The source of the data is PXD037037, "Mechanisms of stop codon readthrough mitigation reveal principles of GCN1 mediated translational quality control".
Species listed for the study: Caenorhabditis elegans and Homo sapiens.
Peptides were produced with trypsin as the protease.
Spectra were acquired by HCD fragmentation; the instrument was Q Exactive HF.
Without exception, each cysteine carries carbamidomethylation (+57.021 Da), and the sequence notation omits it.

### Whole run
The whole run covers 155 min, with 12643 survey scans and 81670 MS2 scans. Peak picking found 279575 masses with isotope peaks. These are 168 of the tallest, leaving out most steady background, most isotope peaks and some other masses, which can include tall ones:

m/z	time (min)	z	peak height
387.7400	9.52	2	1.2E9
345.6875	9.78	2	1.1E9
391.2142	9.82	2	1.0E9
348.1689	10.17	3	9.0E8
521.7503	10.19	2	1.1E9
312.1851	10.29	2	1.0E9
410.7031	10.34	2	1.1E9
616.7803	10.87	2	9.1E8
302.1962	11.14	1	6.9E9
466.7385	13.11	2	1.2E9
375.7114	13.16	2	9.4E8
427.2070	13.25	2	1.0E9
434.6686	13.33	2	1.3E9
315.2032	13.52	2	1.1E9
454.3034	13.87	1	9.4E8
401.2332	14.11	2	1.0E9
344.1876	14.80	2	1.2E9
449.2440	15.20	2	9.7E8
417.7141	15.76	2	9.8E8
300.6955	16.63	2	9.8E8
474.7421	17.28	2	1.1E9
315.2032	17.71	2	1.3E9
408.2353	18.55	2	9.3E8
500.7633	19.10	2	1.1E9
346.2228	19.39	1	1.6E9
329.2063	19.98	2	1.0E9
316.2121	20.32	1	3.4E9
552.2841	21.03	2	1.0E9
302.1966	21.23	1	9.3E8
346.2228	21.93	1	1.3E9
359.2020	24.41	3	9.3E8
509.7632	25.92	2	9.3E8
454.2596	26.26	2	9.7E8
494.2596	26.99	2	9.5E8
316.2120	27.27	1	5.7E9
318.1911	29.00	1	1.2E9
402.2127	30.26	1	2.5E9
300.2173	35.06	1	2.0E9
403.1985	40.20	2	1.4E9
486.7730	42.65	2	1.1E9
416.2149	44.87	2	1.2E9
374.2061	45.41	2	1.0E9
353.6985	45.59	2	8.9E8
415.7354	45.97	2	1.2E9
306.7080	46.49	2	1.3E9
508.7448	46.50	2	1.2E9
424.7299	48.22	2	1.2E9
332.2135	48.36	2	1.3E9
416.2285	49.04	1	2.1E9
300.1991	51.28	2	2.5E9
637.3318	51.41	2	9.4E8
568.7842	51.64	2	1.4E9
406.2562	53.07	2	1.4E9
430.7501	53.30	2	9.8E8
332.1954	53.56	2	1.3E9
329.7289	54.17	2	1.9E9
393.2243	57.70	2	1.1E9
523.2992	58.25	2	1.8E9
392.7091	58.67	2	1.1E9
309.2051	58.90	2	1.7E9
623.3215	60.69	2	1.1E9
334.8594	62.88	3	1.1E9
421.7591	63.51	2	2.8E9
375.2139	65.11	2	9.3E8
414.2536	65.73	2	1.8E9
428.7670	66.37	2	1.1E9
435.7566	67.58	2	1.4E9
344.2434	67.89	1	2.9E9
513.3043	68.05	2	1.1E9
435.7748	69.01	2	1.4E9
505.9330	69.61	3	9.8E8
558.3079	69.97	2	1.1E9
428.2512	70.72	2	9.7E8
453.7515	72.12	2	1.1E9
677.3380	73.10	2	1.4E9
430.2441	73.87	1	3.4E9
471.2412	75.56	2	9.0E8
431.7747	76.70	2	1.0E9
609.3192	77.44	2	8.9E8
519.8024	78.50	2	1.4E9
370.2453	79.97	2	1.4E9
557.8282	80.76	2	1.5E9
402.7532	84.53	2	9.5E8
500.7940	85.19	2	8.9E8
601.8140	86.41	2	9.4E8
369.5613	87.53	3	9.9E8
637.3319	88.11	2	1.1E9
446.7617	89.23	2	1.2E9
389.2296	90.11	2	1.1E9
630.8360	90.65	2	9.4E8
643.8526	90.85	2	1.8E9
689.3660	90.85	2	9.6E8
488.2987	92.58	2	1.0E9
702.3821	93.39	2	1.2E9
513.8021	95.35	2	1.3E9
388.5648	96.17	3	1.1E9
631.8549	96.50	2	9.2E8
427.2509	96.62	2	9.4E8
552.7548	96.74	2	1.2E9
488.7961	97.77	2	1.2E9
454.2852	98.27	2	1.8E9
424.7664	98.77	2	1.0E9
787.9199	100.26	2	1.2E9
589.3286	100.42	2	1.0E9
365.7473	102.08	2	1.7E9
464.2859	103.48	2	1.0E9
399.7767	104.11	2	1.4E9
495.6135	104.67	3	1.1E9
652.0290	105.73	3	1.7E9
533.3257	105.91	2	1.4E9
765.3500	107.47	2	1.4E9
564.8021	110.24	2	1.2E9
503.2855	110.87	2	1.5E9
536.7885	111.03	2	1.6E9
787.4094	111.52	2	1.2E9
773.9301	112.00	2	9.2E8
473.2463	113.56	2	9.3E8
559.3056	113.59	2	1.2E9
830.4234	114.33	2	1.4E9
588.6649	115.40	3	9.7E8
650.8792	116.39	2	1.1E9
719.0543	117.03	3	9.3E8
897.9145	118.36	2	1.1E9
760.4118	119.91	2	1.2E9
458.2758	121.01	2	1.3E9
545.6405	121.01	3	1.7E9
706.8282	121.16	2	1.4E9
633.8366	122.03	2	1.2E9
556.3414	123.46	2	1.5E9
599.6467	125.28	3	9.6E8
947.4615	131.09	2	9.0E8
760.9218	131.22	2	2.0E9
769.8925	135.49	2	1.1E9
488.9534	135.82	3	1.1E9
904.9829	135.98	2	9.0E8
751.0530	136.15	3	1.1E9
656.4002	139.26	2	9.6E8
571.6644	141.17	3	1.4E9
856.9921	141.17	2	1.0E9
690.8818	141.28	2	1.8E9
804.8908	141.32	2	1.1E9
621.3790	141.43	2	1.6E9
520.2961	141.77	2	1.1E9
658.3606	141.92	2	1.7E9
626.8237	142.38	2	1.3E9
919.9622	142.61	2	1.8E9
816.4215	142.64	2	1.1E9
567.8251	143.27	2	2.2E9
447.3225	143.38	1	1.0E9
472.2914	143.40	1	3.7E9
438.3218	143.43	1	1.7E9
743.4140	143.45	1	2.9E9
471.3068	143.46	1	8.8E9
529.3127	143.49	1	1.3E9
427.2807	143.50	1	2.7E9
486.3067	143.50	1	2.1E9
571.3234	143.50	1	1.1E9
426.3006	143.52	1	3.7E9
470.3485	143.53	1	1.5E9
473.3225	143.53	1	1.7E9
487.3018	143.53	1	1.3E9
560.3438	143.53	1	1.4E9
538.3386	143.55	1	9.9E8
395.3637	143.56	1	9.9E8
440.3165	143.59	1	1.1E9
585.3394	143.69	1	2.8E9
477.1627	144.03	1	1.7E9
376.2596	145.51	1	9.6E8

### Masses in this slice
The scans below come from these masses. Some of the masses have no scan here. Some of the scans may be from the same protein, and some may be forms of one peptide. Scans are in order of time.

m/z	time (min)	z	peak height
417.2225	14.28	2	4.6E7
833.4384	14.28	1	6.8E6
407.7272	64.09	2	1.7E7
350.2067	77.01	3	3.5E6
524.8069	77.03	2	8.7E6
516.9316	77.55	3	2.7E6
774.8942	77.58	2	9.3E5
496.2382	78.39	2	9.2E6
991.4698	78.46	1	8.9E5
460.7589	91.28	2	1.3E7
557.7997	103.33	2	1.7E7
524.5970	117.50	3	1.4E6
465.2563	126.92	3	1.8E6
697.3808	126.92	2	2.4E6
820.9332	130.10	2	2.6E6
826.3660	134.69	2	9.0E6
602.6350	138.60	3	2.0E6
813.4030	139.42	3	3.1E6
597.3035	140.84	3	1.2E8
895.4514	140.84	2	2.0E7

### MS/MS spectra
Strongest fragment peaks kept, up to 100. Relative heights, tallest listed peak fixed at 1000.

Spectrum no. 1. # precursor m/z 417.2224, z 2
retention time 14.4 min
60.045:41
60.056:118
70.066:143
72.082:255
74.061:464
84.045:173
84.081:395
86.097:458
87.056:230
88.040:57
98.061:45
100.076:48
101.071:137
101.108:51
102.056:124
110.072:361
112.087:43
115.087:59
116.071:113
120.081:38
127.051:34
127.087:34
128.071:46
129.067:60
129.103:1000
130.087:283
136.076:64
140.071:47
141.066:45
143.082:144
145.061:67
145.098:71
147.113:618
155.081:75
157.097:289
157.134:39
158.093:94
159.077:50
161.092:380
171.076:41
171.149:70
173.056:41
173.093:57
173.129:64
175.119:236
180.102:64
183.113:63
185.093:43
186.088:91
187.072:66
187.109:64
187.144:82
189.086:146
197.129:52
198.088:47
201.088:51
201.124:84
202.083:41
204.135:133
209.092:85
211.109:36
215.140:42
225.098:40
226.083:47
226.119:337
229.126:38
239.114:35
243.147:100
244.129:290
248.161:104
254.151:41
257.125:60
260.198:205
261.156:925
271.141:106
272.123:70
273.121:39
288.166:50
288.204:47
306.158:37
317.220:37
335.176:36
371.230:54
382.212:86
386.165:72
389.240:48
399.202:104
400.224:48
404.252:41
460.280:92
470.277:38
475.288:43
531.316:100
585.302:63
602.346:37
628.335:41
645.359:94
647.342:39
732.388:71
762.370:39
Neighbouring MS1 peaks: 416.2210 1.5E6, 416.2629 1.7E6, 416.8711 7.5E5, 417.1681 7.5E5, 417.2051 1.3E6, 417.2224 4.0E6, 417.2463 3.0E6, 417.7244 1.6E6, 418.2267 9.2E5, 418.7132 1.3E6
Annotated peaks: 129.103: y1-H2O, 147.113: y1, 74.061: a1, 86.097: immonium L/I, 84.081: immonium K-NH3, 161.092: a2, 130.087: y1-NH3, 87.056: immonium N, 260.198: y2, 84.045: immonium E-H2O, 189.086: b2, 102.056: immonium E, 531.316: y5, 645.359: y6, 460.280: y4, 386.165: int(NAAE), 732.388: y7, 272.123: int(AAE), 257.125: int(NAA), 371.230: y3-H2O, 101.108: immonium K, 389.240: y3, 171.076: b2-H2O, 60.045: immonium S, 628.335: y6-NH3, 273.121: int(SNA)
Peptide call: TSNAAELK (99%)
From: Histidine phosphatase family protein (acp-6, Q9GUF2)

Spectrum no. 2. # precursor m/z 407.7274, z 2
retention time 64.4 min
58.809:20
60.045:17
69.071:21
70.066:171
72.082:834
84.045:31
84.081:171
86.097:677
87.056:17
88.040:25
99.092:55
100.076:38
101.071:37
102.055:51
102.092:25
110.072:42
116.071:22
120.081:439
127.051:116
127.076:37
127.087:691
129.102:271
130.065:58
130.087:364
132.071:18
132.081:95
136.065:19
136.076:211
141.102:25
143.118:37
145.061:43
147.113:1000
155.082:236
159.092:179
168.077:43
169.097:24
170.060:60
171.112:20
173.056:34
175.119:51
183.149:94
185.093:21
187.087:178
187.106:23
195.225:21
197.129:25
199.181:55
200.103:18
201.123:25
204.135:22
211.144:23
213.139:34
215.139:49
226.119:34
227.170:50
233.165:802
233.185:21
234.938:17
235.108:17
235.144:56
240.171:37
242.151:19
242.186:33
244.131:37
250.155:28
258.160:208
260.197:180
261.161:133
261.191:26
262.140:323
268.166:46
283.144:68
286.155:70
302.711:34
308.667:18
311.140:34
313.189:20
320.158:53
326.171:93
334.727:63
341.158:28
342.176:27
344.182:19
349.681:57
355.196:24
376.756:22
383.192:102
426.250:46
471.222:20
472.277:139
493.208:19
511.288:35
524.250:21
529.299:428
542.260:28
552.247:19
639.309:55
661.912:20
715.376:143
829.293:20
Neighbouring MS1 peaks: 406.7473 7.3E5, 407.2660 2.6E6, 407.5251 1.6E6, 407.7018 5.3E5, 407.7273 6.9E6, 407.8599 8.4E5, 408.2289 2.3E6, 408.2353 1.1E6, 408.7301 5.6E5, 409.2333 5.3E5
Annotated peaks: 147.113: y1, 72.082: immonium V, 127.087: int(GP-CO), 86.097: immonium L/I, 529.299: y5, 130.087: y1-NH3, 262.140: y2, 129.102: y1-H2O, 155.082: int(GP), 258.160: a2, 159.092: immonium W, 84.081: immonium K-NH3, 70.066: immonium P, 715.376: y6, 472.277: y4, 383.192: int(GPID), 183.149: int(PI-CO), 326.171: int(PID), 286.155: b2, 349.681: y6-NH3 2+, 268.166: int(GPI), 244.131: y2-H2O, 511.288: y5-H2O, 341.158: int(WGP), 88.040: immonium D, 211.144: int(PI)
Peptide call: VWGPIDK (98%)
From: Histidine phosphatase family protein (acp-6, Q9GUF2)

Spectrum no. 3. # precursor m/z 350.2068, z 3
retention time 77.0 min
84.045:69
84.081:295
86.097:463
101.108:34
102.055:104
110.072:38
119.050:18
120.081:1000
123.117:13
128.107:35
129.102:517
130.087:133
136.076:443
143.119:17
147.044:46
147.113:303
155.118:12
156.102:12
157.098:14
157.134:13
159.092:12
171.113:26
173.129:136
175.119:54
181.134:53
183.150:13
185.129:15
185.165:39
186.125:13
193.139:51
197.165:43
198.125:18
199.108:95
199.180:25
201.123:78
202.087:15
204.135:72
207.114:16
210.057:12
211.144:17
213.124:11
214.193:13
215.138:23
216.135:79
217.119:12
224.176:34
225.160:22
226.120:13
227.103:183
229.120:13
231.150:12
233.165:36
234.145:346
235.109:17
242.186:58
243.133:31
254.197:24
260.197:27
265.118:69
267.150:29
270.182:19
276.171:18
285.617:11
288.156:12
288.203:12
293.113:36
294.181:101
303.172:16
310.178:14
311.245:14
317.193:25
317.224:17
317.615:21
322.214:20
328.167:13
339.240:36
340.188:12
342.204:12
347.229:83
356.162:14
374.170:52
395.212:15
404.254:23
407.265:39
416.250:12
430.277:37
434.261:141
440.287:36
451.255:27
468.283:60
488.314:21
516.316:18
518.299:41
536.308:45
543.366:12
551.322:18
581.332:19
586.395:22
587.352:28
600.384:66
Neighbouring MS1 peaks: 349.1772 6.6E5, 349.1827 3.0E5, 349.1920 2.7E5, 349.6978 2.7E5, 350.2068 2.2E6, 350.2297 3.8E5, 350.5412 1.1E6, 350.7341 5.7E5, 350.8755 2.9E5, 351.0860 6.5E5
Annotated peaks: 120.081: immonium F, 129.102: y1-H2O, 86.097: immonium L/I, 234.145: y2, 147.113: y1, 84.081: immonium K-NH3, 227.103: int(PE), 434.261: y4, 173.129: int(SL-CO), 130.087: y1-NH3, 102.055: immonium E, 199.108: int(PE-CO), 347.229: y3, 216.135: y2-H2O, 201.123: int(SL), 84.045: immonium E-H2O, 468.283: b4, 242.186: b2, 374.170: int(PEF), 339.240: b3, 440.287: a4, 224.176: b2-H2O, 101.108: a1, 451.255: b4-NH3, 225.160: b2-NH3, 322.214: b3-NH3, 581.332: y5, 211.144: int(IP), 235.109: int(FS), 207.114: int(FS-CO), 395.212: y7-H2O 2+, 311.245: a3, 356.162: int(PEF-H2O), 183.150: int(IP-CO), 214.193: a2, 416.250: y4-H2O, 217.119: y2-NH3, 340.188: int(IPE), 288.156: int(SLS)
Peptide call: KIPEFSLSK (99%)
From: 3-hydroxyisobutyryl-CoA hydrolase, mitochondrial (hach-1, Q19278)

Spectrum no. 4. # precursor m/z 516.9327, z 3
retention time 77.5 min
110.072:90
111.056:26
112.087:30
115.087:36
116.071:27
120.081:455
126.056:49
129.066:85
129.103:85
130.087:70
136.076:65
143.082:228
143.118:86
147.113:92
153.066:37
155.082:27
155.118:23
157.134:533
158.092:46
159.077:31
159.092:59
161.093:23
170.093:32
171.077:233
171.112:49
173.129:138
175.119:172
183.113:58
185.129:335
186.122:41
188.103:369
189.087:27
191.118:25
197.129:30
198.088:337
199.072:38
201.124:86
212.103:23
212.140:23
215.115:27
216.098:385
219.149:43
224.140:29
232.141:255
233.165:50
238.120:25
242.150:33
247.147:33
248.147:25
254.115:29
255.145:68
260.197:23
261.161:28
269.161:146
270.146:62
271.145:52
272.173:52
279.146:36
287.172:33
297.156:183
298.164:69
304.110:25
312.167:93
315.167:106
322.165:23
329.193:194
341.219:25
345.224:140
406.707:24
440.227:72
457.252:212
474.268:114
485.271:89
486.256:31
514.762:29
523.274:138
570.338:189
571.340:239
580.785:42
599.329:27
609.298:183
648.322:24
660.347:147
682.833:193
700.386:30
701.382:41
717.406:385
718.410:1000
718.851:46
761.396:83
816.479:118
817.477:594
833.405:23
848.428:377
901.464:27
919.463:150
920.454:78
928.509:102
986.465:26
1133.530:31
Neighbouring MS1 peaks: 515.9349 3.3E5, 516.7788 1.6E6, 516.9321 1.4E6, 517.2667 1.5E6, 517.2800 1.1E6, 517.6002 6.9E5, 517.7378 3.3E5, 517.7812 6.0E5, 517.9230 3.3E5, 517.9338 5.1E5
Annotated peaks: 157.134: a2, 120.081: immonium F, 185.129: b2, 232.141: y2, 682.833: y12 2+, 609.298: y11 2+, 175.119: y1, 523.274: y9 2+, 158.092: y1-NH3, 580.785: y10 2+, 112.087: immonium R-NH3, 514.762: y9-NH3 2+, 215.115: y2-NH3, 599.329: y5-NH3
Peptide call: LAFGDNSEVIRDGR (90%)
From: Aspartate aminotransferase (got-2.1, O01804)

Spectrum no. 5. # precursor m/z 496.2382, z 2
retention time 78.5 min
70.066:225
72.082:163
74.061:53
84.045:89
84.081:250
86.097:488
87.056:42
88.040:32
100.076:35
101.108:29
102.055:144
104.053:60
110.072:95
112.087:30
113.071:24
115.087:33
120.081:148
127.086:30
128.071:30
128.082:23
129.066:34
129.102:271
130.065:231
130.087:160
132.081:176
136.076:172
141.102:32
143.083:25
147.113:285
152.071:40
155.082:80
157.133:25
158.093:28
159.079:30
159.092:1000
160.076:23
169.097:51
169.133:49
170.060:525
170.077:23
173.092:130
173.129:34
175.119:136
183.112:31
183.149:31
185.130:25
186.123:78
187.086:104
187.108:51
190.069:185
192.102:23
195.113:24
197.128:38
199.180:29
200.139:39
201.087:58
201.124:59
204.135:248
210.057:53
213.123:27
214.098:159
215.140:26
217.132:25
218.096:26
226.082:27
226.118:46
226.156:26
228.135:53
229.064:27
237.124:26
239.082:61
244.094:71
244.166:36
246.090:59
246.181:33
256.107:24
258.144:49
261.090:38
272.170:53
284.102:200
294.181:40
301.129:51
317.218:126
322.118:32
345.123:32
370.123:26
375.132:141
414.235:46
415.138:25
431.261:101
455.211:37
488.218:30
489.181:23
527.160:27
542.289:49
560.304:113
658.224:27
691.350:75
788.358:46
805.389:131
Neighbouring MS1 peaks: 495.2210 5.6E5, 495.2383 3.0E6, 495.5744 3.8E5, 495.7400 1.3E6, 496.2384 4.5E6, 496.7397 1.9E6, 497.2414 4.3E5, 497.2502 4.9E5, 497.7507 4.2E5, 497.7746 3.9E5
Annotated peaks: 159.092: immonium W, 86.097: immonium L/I, 147.113: y1, 129.102: y1-H2O, 84.081: immonium K-NH3, 204.135: y2, 284.102: b2-NH3, 130.087: y1-NH3, 102.055: immonium E, 375.132: int(NME), 805.389: y7, 317.218: y3, 560.304: y5, 431.261: y4, 84.045: immonium E-H2O, 186.123: y2-H2O, 691.350: y6, 104.053: immonium M, 301.129: b2, 187.108: y2-NH3, 542.289: y5-H2O, 788.358: y7-NH3, 414.235: y4-NH3, 87.056: immonium N, 488.218: int(MENL), 101.108: immonium K, 658.224: b5-NH3
Peptide call: WNMENLGK (99%)
From: Histidine phosphatase family protein (acp-6, Q9GUF2)

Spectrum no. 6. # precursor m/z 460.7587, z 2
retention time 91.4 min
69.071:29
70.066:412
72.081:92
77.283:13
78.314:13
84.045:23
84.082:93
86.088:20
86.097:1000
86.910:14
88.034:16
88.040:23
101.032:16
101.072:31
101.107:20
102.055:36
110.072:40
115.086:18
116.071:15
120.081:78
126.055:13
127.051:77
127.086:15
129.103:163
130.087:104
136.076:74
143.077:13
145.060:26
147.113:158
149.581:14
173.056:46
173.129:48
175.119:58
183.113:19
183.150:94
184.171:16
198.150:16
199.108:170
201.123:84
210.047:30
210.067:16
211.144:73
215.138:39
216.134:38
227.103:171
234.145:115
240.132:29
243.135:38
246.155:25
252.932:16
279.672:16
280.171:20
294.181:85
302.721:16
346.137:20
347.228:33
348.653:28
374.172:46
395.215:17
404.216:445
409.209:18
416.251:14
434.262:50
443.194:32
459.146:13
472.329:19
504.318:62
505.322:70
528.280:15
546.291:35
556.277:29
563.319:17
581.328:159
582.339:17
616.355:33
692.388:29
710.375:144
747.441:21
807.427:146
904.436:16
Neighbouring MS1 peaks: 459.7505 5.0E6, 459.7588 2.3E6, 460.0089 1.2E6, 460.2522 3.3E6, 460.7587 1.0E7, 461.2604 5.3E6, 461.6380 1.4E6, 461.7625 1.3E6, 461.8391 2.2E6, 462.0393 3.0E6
Against scan 3, the neutral mass is about 128.10 Da lighter. The peaks in common include that scan's y1, y2, y3, y4 and y5. Moved by the same mass: that scan's b3 to 211.144 (b2 here).
Annotated peaks: 86.097: immonium L/I, 404.216: y7 2+, 70.066: immonium P, 227.103: int(PE), 199.108: int(PE-CO), 129.103: y1-H2O, 581.328: y5, 147.113: y1, 807.427: y7, 710.375: y6, 234.145: y2, 130.087: y1-NH3, 183.150: a2, 84.082: immonium K-NH3, 201.123: int(SL), 120.081: immonium F, 211.144: b2, 434.262: y4, 173.129: int(SL-CO), 374.172: int(PEF), 216.134: y2-H2O, 102.055: immonium E, 347.228: y3, 556.277: b5-H2O, 84.045: immonium E-H2O, 101.107: immonium K, 183.113: int(SL-H2O), 395.215: y7-H2O 2+, 563.319: y5-H2O, 416.251: y4-H2O
Peptide call: IPEFSLSK (99%)
From: 3-hydroxyisobutyryl-CoA hydrolase, mitochondrial (hach-1, Q19278)

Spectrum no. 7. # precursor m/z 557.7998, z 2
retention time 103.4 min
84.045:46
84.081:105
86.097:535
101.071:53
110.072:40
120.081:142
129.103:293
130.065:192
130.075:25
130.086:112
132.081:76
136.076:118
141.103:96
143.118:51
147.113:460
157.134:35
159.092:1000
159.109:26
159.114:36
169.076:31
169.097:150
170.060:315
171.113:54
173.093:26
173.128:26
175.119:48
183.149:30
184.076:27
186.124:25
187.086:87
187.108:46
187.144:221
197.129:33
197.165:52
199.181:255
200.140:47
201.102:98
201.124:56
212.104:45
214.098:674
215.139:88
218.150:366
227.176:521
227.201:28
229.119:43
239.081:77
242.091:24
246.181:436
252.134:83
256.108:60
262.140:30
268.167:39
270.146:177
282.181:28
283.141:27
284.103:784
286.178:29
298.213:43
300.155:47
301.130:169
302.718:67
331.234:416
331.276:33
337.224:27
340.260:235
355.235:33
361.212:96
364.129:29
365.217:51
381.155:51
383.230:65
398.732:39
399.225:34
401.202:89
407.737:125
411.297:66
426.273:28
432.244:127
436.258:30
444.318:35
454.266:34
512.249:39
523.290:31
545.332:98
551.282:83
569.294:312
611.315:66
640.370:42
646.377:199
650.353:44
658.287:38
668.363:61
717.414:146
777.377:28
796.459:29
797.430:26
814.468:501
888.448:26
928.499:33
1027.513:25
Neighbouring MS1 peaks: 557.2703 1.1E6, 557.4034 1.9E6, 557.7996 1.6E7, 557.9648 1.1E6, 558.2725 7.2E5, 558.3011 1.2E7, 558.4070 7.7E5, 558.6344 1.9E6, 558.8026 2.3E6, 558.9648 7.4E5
Annotated peaks: 159.092: immonium W, 284.103: b2-NH3, 86.097: immonium L/I, 814.468: y8, 147.113: y1, 246.181: y2, 569.294: int(PATLAD), 129.103: y1-H2O, 187.144: int(TL-CO), 646.377: y6, 270.146: int(PAT), 301.130: b2, 169.097: int(PA), 717.414: y7, 432.244: y4, 407.737: y8 2+, 130.086: y1-NH3, 84.081: immonium K-NH3, 545.332: y5, 141.103: int(PA-CO), 361.212: y3, 401.202: int(TLAD), 215.139: int(TL), 252.134: int(PAT-H2O), 383.230: int(PATL), 381.155: b3-NH3, 300.155: int(LAD), 212.104: int(NP), 268.167: int(ATL-H2O), 398.732: y8-H2O 2+, 399.225: y8-NH3 2+, 454.266: int(PATLA), 197.129: int(TL-H2O), 286.178: int(ATL), 796.459: y8-H2O, 283.141: int(NPA), 173.093: int(AT)
Peptide call: WNPATLADVK (99%)
From: 3-hydroxyisobutyryl-CoA hydrolase, mitochondrial (hach-1, Q19278)

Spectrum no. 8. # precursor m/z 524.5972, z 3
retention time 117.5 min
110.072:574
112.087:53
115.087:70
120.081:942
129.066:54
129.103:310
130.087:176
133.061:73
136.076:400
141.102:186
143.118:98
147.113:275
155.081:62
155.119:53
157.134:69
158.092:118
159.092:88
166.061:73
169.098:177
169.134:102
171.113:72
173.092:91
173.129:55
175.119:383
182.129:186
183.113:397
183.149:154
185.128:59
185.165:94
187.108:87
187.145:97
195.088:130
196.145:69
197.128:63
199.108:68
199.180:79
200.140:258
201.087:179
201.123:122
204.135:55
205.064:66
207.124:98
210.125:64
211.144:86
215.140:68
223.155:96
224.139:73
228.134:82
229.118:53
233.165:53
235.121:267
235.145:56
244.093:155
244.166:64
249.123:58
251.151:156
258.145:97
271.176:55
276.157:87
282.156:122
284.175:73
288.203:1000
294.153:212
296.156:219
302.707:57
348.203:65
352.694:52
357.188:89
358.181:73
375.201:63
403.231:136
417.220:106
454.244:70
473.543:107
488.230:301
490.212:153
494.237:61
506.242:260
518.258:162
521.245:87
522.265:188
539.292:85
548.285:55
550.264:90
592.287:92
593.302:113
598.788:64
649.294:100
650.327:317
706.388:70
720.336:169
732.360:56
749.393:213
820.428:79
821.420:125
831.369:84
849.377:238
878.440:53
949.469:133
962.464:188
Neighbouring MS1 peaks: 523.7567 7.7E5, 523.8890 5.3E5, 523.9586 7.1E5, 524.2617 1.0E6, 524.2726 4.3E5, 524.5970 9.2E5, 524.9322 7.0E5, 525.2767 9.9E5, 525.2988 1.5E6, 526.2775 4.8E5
Annotated peaks: 288.203: y2, 120.081: immonium F, 110.072: immonium H, 175.119: y1, 200.140: a2, 849.377: y7, 296.156: b5-H2O 2+, 962.464: y8, 720.336: y6, 518.258: y4, 403.231: y3, 158.092: y1-NH3, 417.220: b7-H2O 2+, 649.294: y5, 592.287: b5-NH3, 550.264: y9 2+, 357.188: b3-H2O, 831.369: y7-H2O, 228.134: b2, 358.181: b3-NH3, 454.244: b4-H2O, 348.203: int(PHL), 210.125: b2-H2O, 598.788: y10 2+, 375.201: b3, 271.176: y2-NH3, 548.285: int(PHLEA), 112.087: immonium R-NH3, 352.694: b6-H2O 2+
Peptide call: QVFPHLEAMDDLR with an M+1 precursor (99%)
From: ATP-dependent RNA helicase SUV3 homolog, mitochondrial (C08F8.2, Q17828)

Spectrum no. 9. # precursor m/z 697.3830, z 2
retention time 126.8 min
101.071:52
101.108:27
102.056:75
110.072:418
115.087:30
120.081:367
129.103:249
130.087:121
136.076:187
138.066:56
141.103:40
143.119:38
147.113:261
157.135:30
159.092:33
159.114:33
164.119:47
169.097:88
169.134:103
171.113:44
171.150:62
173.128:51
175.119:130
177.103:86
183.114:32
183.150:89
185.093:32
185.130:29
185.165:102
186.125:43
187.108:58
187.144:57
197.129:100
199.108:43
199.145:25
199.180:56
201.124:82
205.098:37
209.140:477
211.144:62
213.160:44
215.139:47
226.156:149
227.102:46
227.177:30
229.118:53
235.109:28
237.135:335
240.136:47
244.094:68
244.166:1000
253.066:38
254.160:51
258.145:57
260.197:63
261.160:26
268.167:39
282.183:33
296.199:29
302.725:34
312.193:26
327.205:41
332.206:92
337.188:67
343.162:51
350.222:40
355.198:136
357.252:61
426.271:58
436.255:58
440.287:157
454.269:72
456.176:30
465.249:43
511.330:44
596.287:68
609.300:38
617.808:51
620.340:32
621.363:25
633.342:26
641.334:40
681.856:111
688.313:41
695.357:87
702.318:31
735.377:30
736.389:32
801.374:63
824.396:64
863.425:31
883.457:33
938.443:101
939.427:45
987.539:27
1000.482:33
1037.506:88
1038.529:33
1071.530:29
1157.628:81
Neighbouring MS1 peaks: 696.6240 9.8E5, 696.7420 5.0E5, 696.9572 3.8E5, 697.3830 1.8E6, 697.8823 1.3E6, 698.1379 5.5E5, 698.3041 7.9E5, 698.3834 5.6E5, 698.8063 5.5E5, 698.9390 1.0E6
Annotated peaks: 244.166: y2, 209.140: a2, 110.072: immonium H, 237.135: b2, 147.113: y1, 129.103: y1-H2O, 226.156: y2-H2O, 130.087: y1-NH3, 185.165: int(VI-CO), 938.443: b8, 332.206: b3-H2O, 183.150: int(LP-CO), 1037.506: b9, 695.357: b6, 201.124: int(ID-CO), 1157.628: y10, 102.056: immonium E, 244.094: int(EN), 596.287: b5, 824.396: b7, 211.144: int(LP), 357.252: y3, 229.118: int(ID), 343.162: int(VEN), 213.160: int(VI), 465.249: b4, 327.205: int(NVL), 350.222: b3, 620.340: y11-NH3 2+, 101.108: immonium K
Peptide call: HVIDMVENVLPK (99%)
From: AAA+ ATPase domain-containing protein (ppgn-1, G5EDB6)

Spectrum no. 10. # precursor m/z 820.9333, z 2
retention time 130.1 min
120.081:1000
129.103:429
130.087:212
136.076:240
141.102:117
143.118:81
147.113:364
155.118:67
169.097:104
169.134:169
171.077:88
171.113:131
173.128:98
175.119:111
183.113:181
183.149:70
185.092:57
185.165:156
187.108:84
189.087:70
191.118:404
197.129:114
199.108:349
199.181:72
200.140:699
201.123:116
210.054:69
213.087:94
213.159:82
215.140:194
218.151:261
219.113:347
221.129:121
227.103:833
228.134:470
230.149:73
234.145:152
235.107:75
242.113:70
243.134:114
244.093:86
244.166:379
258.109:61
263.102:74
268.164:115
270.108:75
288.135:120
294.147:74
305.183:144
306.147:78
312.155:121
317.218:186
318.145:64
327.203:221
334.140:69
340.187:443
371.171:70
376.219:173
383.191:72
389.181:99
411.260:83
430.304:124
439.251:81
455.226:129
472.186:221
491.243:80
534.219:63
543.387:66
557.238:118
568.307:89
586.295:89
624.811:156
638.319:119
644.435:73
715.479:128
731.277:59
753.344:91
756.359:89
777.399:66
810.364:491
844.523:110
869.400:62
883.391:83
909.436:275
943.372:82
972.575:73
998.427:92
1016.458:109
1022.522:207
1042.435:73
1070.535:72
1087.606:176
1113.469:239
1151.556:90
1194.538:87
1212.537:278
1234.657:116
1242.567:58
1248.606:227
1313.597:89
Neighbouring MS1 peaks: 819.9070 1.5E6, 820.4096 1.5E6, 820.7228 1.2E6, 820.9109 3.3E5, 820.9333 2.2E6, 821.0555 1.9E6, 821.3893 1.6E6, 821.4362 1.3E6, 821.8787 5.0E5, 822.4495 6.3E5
Annotated peaks: 120.081: immonium F, 200.140: y2-H2O, 129.103: y1-H2O, 191.118: a2, 147.113: y1, 219.113: b2, 218.151: y2, 130.087: y1-NH3, 317.218: y3, 1087.606: y10, 715.479: y7, 430.304: y4, 288.135: b3-H2O, 201.123: y2-NH3, 1234.657: y11, 844.523: y8, 389.181: b4-H2O, 1194.538: b11-NH3, 306.147: b3, 644.435: y6, 972.575: y9, 543.387: y5
Peptide call: FASTFDQEATLIVAK (99%)
From: AAA+ ATPase domain-containing protein (ppgn-1, G5EDB6)
Another precursor seems to contribute: LGPDGKGEDEDVPELVGDFDAASK [z=3] - 171.113: b2, 234.145: y2, 268.164: b3, 305.183: y3, 376.219: y4, 383.191: b4, 568.307: b6, 638.319: y6, 753.344: y7, 810.364: y8, 869.400: b9, 909.436: y9, 1022.522: y10, 1113.469: b11, 1151.556: y11, 1212.537: b12, 1248.606: y12

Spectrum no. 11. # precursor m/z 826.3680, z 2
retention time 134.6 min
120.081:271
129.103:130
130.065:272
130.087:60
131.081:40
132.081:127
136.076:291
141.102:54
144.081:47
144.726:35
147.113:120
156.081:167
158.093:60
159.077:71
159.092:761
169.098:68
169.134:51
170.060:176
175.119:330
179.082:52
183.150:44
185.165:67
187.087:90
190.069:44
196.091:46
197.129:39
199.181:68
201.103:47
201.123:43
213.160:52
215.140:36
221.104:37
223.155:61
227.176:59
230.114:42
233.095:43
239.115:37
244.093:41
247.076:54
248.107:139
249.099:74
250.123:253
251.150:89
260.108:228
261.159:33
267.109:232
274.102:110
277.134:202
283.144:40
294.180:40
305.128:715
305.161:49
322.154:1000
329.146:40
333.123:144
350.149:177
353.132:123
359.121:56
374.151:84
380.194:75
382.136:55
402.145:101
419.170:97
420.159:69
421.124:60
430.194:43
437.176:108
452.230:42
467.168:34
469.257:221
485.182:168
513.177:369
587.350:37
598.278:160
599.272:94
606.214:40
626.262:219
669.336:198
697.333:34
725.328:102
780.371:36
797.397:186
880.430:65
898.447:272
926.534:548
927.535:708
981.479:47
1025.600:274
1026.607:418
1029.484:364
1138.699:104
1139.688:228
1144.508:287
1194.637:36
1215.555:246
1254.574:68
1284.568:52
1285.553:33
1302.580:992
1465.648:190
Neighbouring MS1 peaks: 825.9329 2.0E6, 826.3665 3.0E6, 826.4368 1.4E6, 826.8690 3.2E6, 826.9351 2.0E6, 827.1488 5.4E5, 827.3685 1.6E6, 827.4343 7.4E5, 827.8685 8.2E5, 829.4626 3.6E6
Annotated peaks: 322.154: a2, 1302.580: y11, 159.092: immonium W, 1029.484: y8, 175.119: y1, 136.076: immonium Y, 1144.508: y9, 898.447: y7, 120.081: immonium F, 1215.555: y10, 469.257: y3, 669.336: y5, 1465.648: y12, 797.397: y6, 350.149: b2, 274.102: int(SAD), 419.170: b3-H2O, 599.272: y10-H2O 2+, 159.077: int(SA), 880.430: y7-H2O, 158.093: y1-NH3, 247.076: int(DM), 1284.568: y11-H2O, 305.161: y2-NH3, 430.194: int(TQAE), 233.095: int(MT), 230.114: int(TQ), 452.230: y3-NH3, 131.081: int(SA-CO), 329.146: int(QAE), 780.371: y6-NH3, 1285.553: y11-NH3
Peptide call: WYSADMTQAEFFR (99%)
From: NADH dehydrogenase [ubiquinone] 1 beta subcomplex subunit 4 (nuo-6, Q23098)

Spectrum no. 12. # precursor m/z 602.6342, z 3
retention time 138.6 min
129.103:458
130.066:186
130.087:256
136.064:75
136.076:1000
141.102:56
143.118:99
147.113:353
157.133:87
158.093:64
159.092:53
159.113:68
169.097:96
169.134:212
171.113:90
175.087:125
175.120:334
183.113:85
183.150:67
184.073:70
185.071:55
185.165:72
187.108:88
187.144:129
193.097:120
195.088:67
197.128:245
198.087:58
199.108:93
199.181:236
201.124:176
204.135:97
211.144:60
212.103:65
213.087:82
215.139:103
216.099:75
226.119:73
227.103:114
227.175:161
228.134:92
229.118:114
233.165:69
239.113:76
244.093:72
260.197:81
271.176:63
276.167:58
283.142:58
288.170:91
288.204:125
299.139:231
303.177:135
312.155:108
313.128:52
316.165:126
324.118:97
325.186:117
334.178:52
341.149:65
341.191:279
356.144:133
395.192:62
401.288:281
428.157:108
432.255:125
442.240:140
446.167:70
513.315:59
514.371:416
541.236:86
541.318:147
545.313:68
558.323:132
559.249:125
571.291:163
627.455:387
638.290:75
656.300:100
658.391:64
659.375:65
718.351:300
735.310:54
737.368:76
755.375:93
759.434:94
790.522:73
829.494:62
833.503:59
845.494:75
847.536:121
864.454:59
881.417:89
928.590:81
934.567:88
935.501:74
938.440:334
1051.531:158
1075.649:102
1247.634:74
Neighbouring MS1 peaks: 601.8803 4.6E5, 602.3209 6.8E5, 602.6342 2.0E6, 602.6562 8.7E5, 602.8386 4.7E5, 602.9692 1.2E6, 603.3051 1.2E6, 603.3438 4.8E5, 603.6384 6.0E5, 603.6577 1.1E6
Annotated peaks: 136.076: immonium Y, 129.103: y1-H2O, 147.113: y1, 938.440: y8, 718.351: y6, 341.191: y3, 130.087: y1-NH3, 571.291: y5, 1051.531: y9, 442.240: y4, 316.165: b2, 559.249: b4, 312.155: int(DPV), 656.300: b5, 204.135: y2, 755.375: b6, 288.170: a2, 881.417: y7, 187.108: y2-NH3, 541.236: b4-H2O, 737.368: b6-H2O, 638.290: b5-H2O, 1247.634: y11, 446.167: int(W[Oxidation]QD), 341.149: int(QDP), 159.092: immonium W, 334.178: int(LGY)
Peptide call: LW[Oxidation]QDPVLGYFETHGK (75%); alternatively none of these (25%)
From: NADH dehydrogenase [ubiquinone] 1 beta subcomplex subunit 4 (nuo-6, Q23098), if the peptide is right

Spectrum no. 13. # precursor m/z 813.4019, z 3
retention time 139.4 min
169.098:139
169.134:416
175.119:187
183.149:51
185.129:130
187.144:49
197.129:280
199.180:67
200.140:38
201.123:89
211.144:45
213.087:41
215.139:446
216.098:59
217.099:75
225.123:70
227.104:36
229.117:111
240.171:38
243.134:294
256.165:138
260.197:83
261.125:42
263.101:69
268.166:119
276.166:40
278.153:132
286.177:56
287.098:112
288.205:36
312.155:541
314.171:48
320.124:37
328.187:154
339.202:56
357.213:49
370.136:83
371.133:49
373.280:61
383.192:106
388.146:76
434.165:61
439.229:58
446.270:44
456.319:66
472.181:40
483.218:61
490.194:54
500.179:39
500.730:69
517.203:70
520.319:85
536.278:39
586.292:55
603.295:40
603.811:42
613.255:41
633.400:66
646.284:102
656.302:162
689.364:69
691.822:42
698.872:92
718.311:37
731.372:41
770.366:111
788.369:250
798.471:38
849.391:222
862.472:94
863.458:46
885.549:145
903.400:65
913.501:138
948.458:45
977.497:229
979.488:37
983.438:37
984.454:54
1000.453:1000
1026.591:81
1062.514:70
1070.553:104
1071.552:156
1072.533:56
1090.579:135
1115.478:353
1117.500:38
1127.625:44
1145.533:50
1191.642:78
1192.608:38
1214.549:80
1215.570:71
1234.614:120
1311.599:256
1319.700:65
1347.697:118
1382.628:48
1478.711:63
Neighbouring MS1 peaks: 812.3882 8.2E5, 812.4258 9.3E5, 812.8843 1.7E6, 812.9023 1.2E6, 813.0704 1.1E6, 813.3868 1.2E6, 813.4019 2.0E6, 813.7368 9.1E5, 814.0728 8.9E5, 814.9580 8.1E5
Annotated peaks: 849.391: y7, 175.119: y1, 256.165: b3, 185.129: b2, 1062.514: y9, 689.364: y6, 984.454: y18 2+, 1145.533: y10-CH4SO, 948.458: y8, 446.270: y4, 288.205: y2
Peptide call: LAALTPGFTGADIM[Oxidation]NVCNESAIR with an M+1 precursor (55%); alternatively LAALTP[Oxidation]GFTGADIMNVCNESAIR with an M+1 precursor (35%)
The fragments leave the site open.
From: AAA+ ATPase domain-containing protein (ppgn-1, G5EDB6)

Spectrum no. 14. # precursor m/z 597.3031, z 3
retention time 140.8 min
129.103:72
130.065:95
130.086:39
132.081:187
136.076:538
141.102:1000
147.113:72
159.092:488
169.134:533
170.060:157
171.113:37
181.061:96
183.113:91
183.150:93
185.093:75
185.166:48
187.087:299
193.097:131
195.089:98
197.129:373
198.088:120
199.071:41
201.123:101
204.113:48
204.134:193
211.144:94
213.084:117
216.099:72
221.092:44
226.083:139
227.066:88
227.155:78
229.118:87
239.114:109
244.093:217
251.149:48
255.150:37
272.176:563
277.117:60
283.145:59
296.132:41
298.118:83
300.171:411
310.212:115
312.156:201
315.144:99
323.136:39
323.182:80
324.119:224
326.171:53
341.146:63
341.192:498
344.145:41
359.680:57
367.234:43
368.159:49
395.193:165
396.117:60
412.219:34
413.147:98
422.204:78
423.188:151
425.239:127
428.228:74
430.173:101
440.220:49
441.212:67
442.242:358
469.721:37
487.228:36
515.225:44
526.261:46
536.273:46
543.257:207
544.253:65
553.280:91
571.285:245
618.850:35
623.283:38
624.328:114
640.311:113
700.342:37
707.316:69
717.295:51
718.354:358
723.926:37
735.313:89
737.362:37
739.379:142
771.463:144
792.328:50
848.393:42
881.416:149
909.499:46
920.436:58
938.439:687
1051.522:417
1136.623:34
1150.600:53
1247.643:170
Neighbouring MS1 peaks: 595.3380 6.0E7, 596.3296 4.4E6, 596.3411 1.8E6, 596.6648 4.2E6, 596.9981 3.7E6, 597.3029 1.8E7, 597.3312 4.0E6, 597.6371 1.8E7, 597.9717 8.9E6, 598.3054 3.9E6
Annotated peaks: 938.439: y8, 272.176: a2, 136.076: immonium Y, 169.134: int(PV-CO), 341.192: y3, 159.092: immonium W, 1051.522: y9, 300.171: b2, 197.129: int(PV), 718.354: y6, 442.242: y4, 571.285: y5, 244.093: int(QD), 543.257: b4, 312.156: int(DPV), 204.134: y2, 1247.643: y11, 881.416: y7, 739.379: b6, 193.097: int(GY-CO), 425.239: int(DPVL), 310.212: int(PVL), 624.328: y11 2+, 640.311: b5, 239.114: int(TH), 430.173: int(WQD), 315.144: int(WQ), 195.089: int(HG), 553.280: y5-H2O, 323.182: y3-H2O, 428.228: b3, 129.103: y1-H2O, 147.113: y1, 216.099: int(QD-CO), 441.212: y7 2+, 341.146: int(QDP), 277.117: int(FE), 920.436: y8-H2O, 359.680: y6 2+, 1150.600: y10, 368.159: int(GYF), 526.261: y9 2+, 221.092: int(GY), 515.225: int(FETH), 367.234: int(PVLG), 130.086: y1-NH3, 623.283: b5-NH3, 737.362: y13-NH3 2+, 700.342: y6-H2O, 171.113: int(LG), 469.721: y8 2+
Peptide call: LWQDPVLGYFETHGK (95%)
From: NADH dehydrogenase [ubiquinone] 1 beta subcomplex subunit 4 (nuo-6, Q23098)

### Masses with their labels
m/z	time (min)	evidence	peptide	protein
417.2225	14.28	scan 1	TSNAAELK	acp-6
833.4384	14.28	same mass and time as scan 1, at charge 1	TSNAAELK	acp-6
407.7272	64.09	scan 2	VWGPIDK	acp-6
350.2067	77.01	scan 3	KIPEFSLSK	hach-1
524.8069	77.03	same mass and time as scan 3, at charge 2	KIPEFSLSK	hach-1
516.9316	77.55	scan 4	LAFGDNSEVIRDGR	got-2.1
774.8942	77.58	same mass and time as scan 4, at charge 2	LAFGDNSEVIRDGR	got-2.1
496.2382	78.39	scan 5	WNMENLGK	acp-6
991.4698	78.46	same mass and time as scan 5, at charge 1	WNMENLGK	acp-6
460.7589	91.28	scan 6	IPEFSLSK	hach-1
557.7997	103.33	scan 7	WNPATLADVK	hach-1
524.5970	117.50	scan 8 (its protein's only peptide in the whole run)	QVFPHLEAMDDLR with an M+1 precursor	C08F8.2 (rests on one peptide)
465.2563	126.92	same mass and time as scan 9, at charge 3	HVIDMVENVLPK	ppgn-1
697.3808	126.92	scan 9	HVIDMVENVLPK	ppgn-1
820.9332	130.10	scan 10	FASTFDQEATLIVAK	ppgn-1
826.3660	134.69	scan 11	WYSADMTQAEFFR	nuo-6
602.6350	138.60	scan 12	LW[Oxidation]QDPVLGYFETHGK (uncertain)	nuo-6, if the peptide is right
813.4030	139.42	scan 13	LAALTPGFTGADIM[Oxidation]NVCNESAIR with an M+1 precursor (site uncertain)	ppgn-1
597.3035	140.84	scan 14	LWQDPVLGYFETHGK	nuo-6
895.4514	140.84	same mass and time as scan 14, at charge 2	LWQDPVLGYFETHGK	nuo-6

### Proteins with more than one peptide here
- Scans 1, 2 and 5: 3 peptides of Histidine phosphatase family protein (acp-6, Q9GUF2). These scans cover residues 159-165, 176-183 and 191-198 of its 381 residues.
- Scans 3, 6 and 7: 3 peptides of 3-hydroxyisobutyryl-CoA hydrolase, mitochondrial (hach-1, Q19278). These scans cover residues 254-262 and 358-367 of its 386 residues.
- Scans 9, 10 and 13: 3 peptides of AAA+ ATPase domain-containing protein (ppgn-1, G5EDB6). These scans cover residues 490-512, 672-686 and 733-744 of its 747 residues.
- Scans 11 and 14: 2 peptides of NADH dehydrogenase [ubiquinone] 1 beta subcomplex subunit 4 (nuo-6, Q23098). These scans cover residues 21-35 and 93-105 of its 172 residues. Scan 12 may belong here too.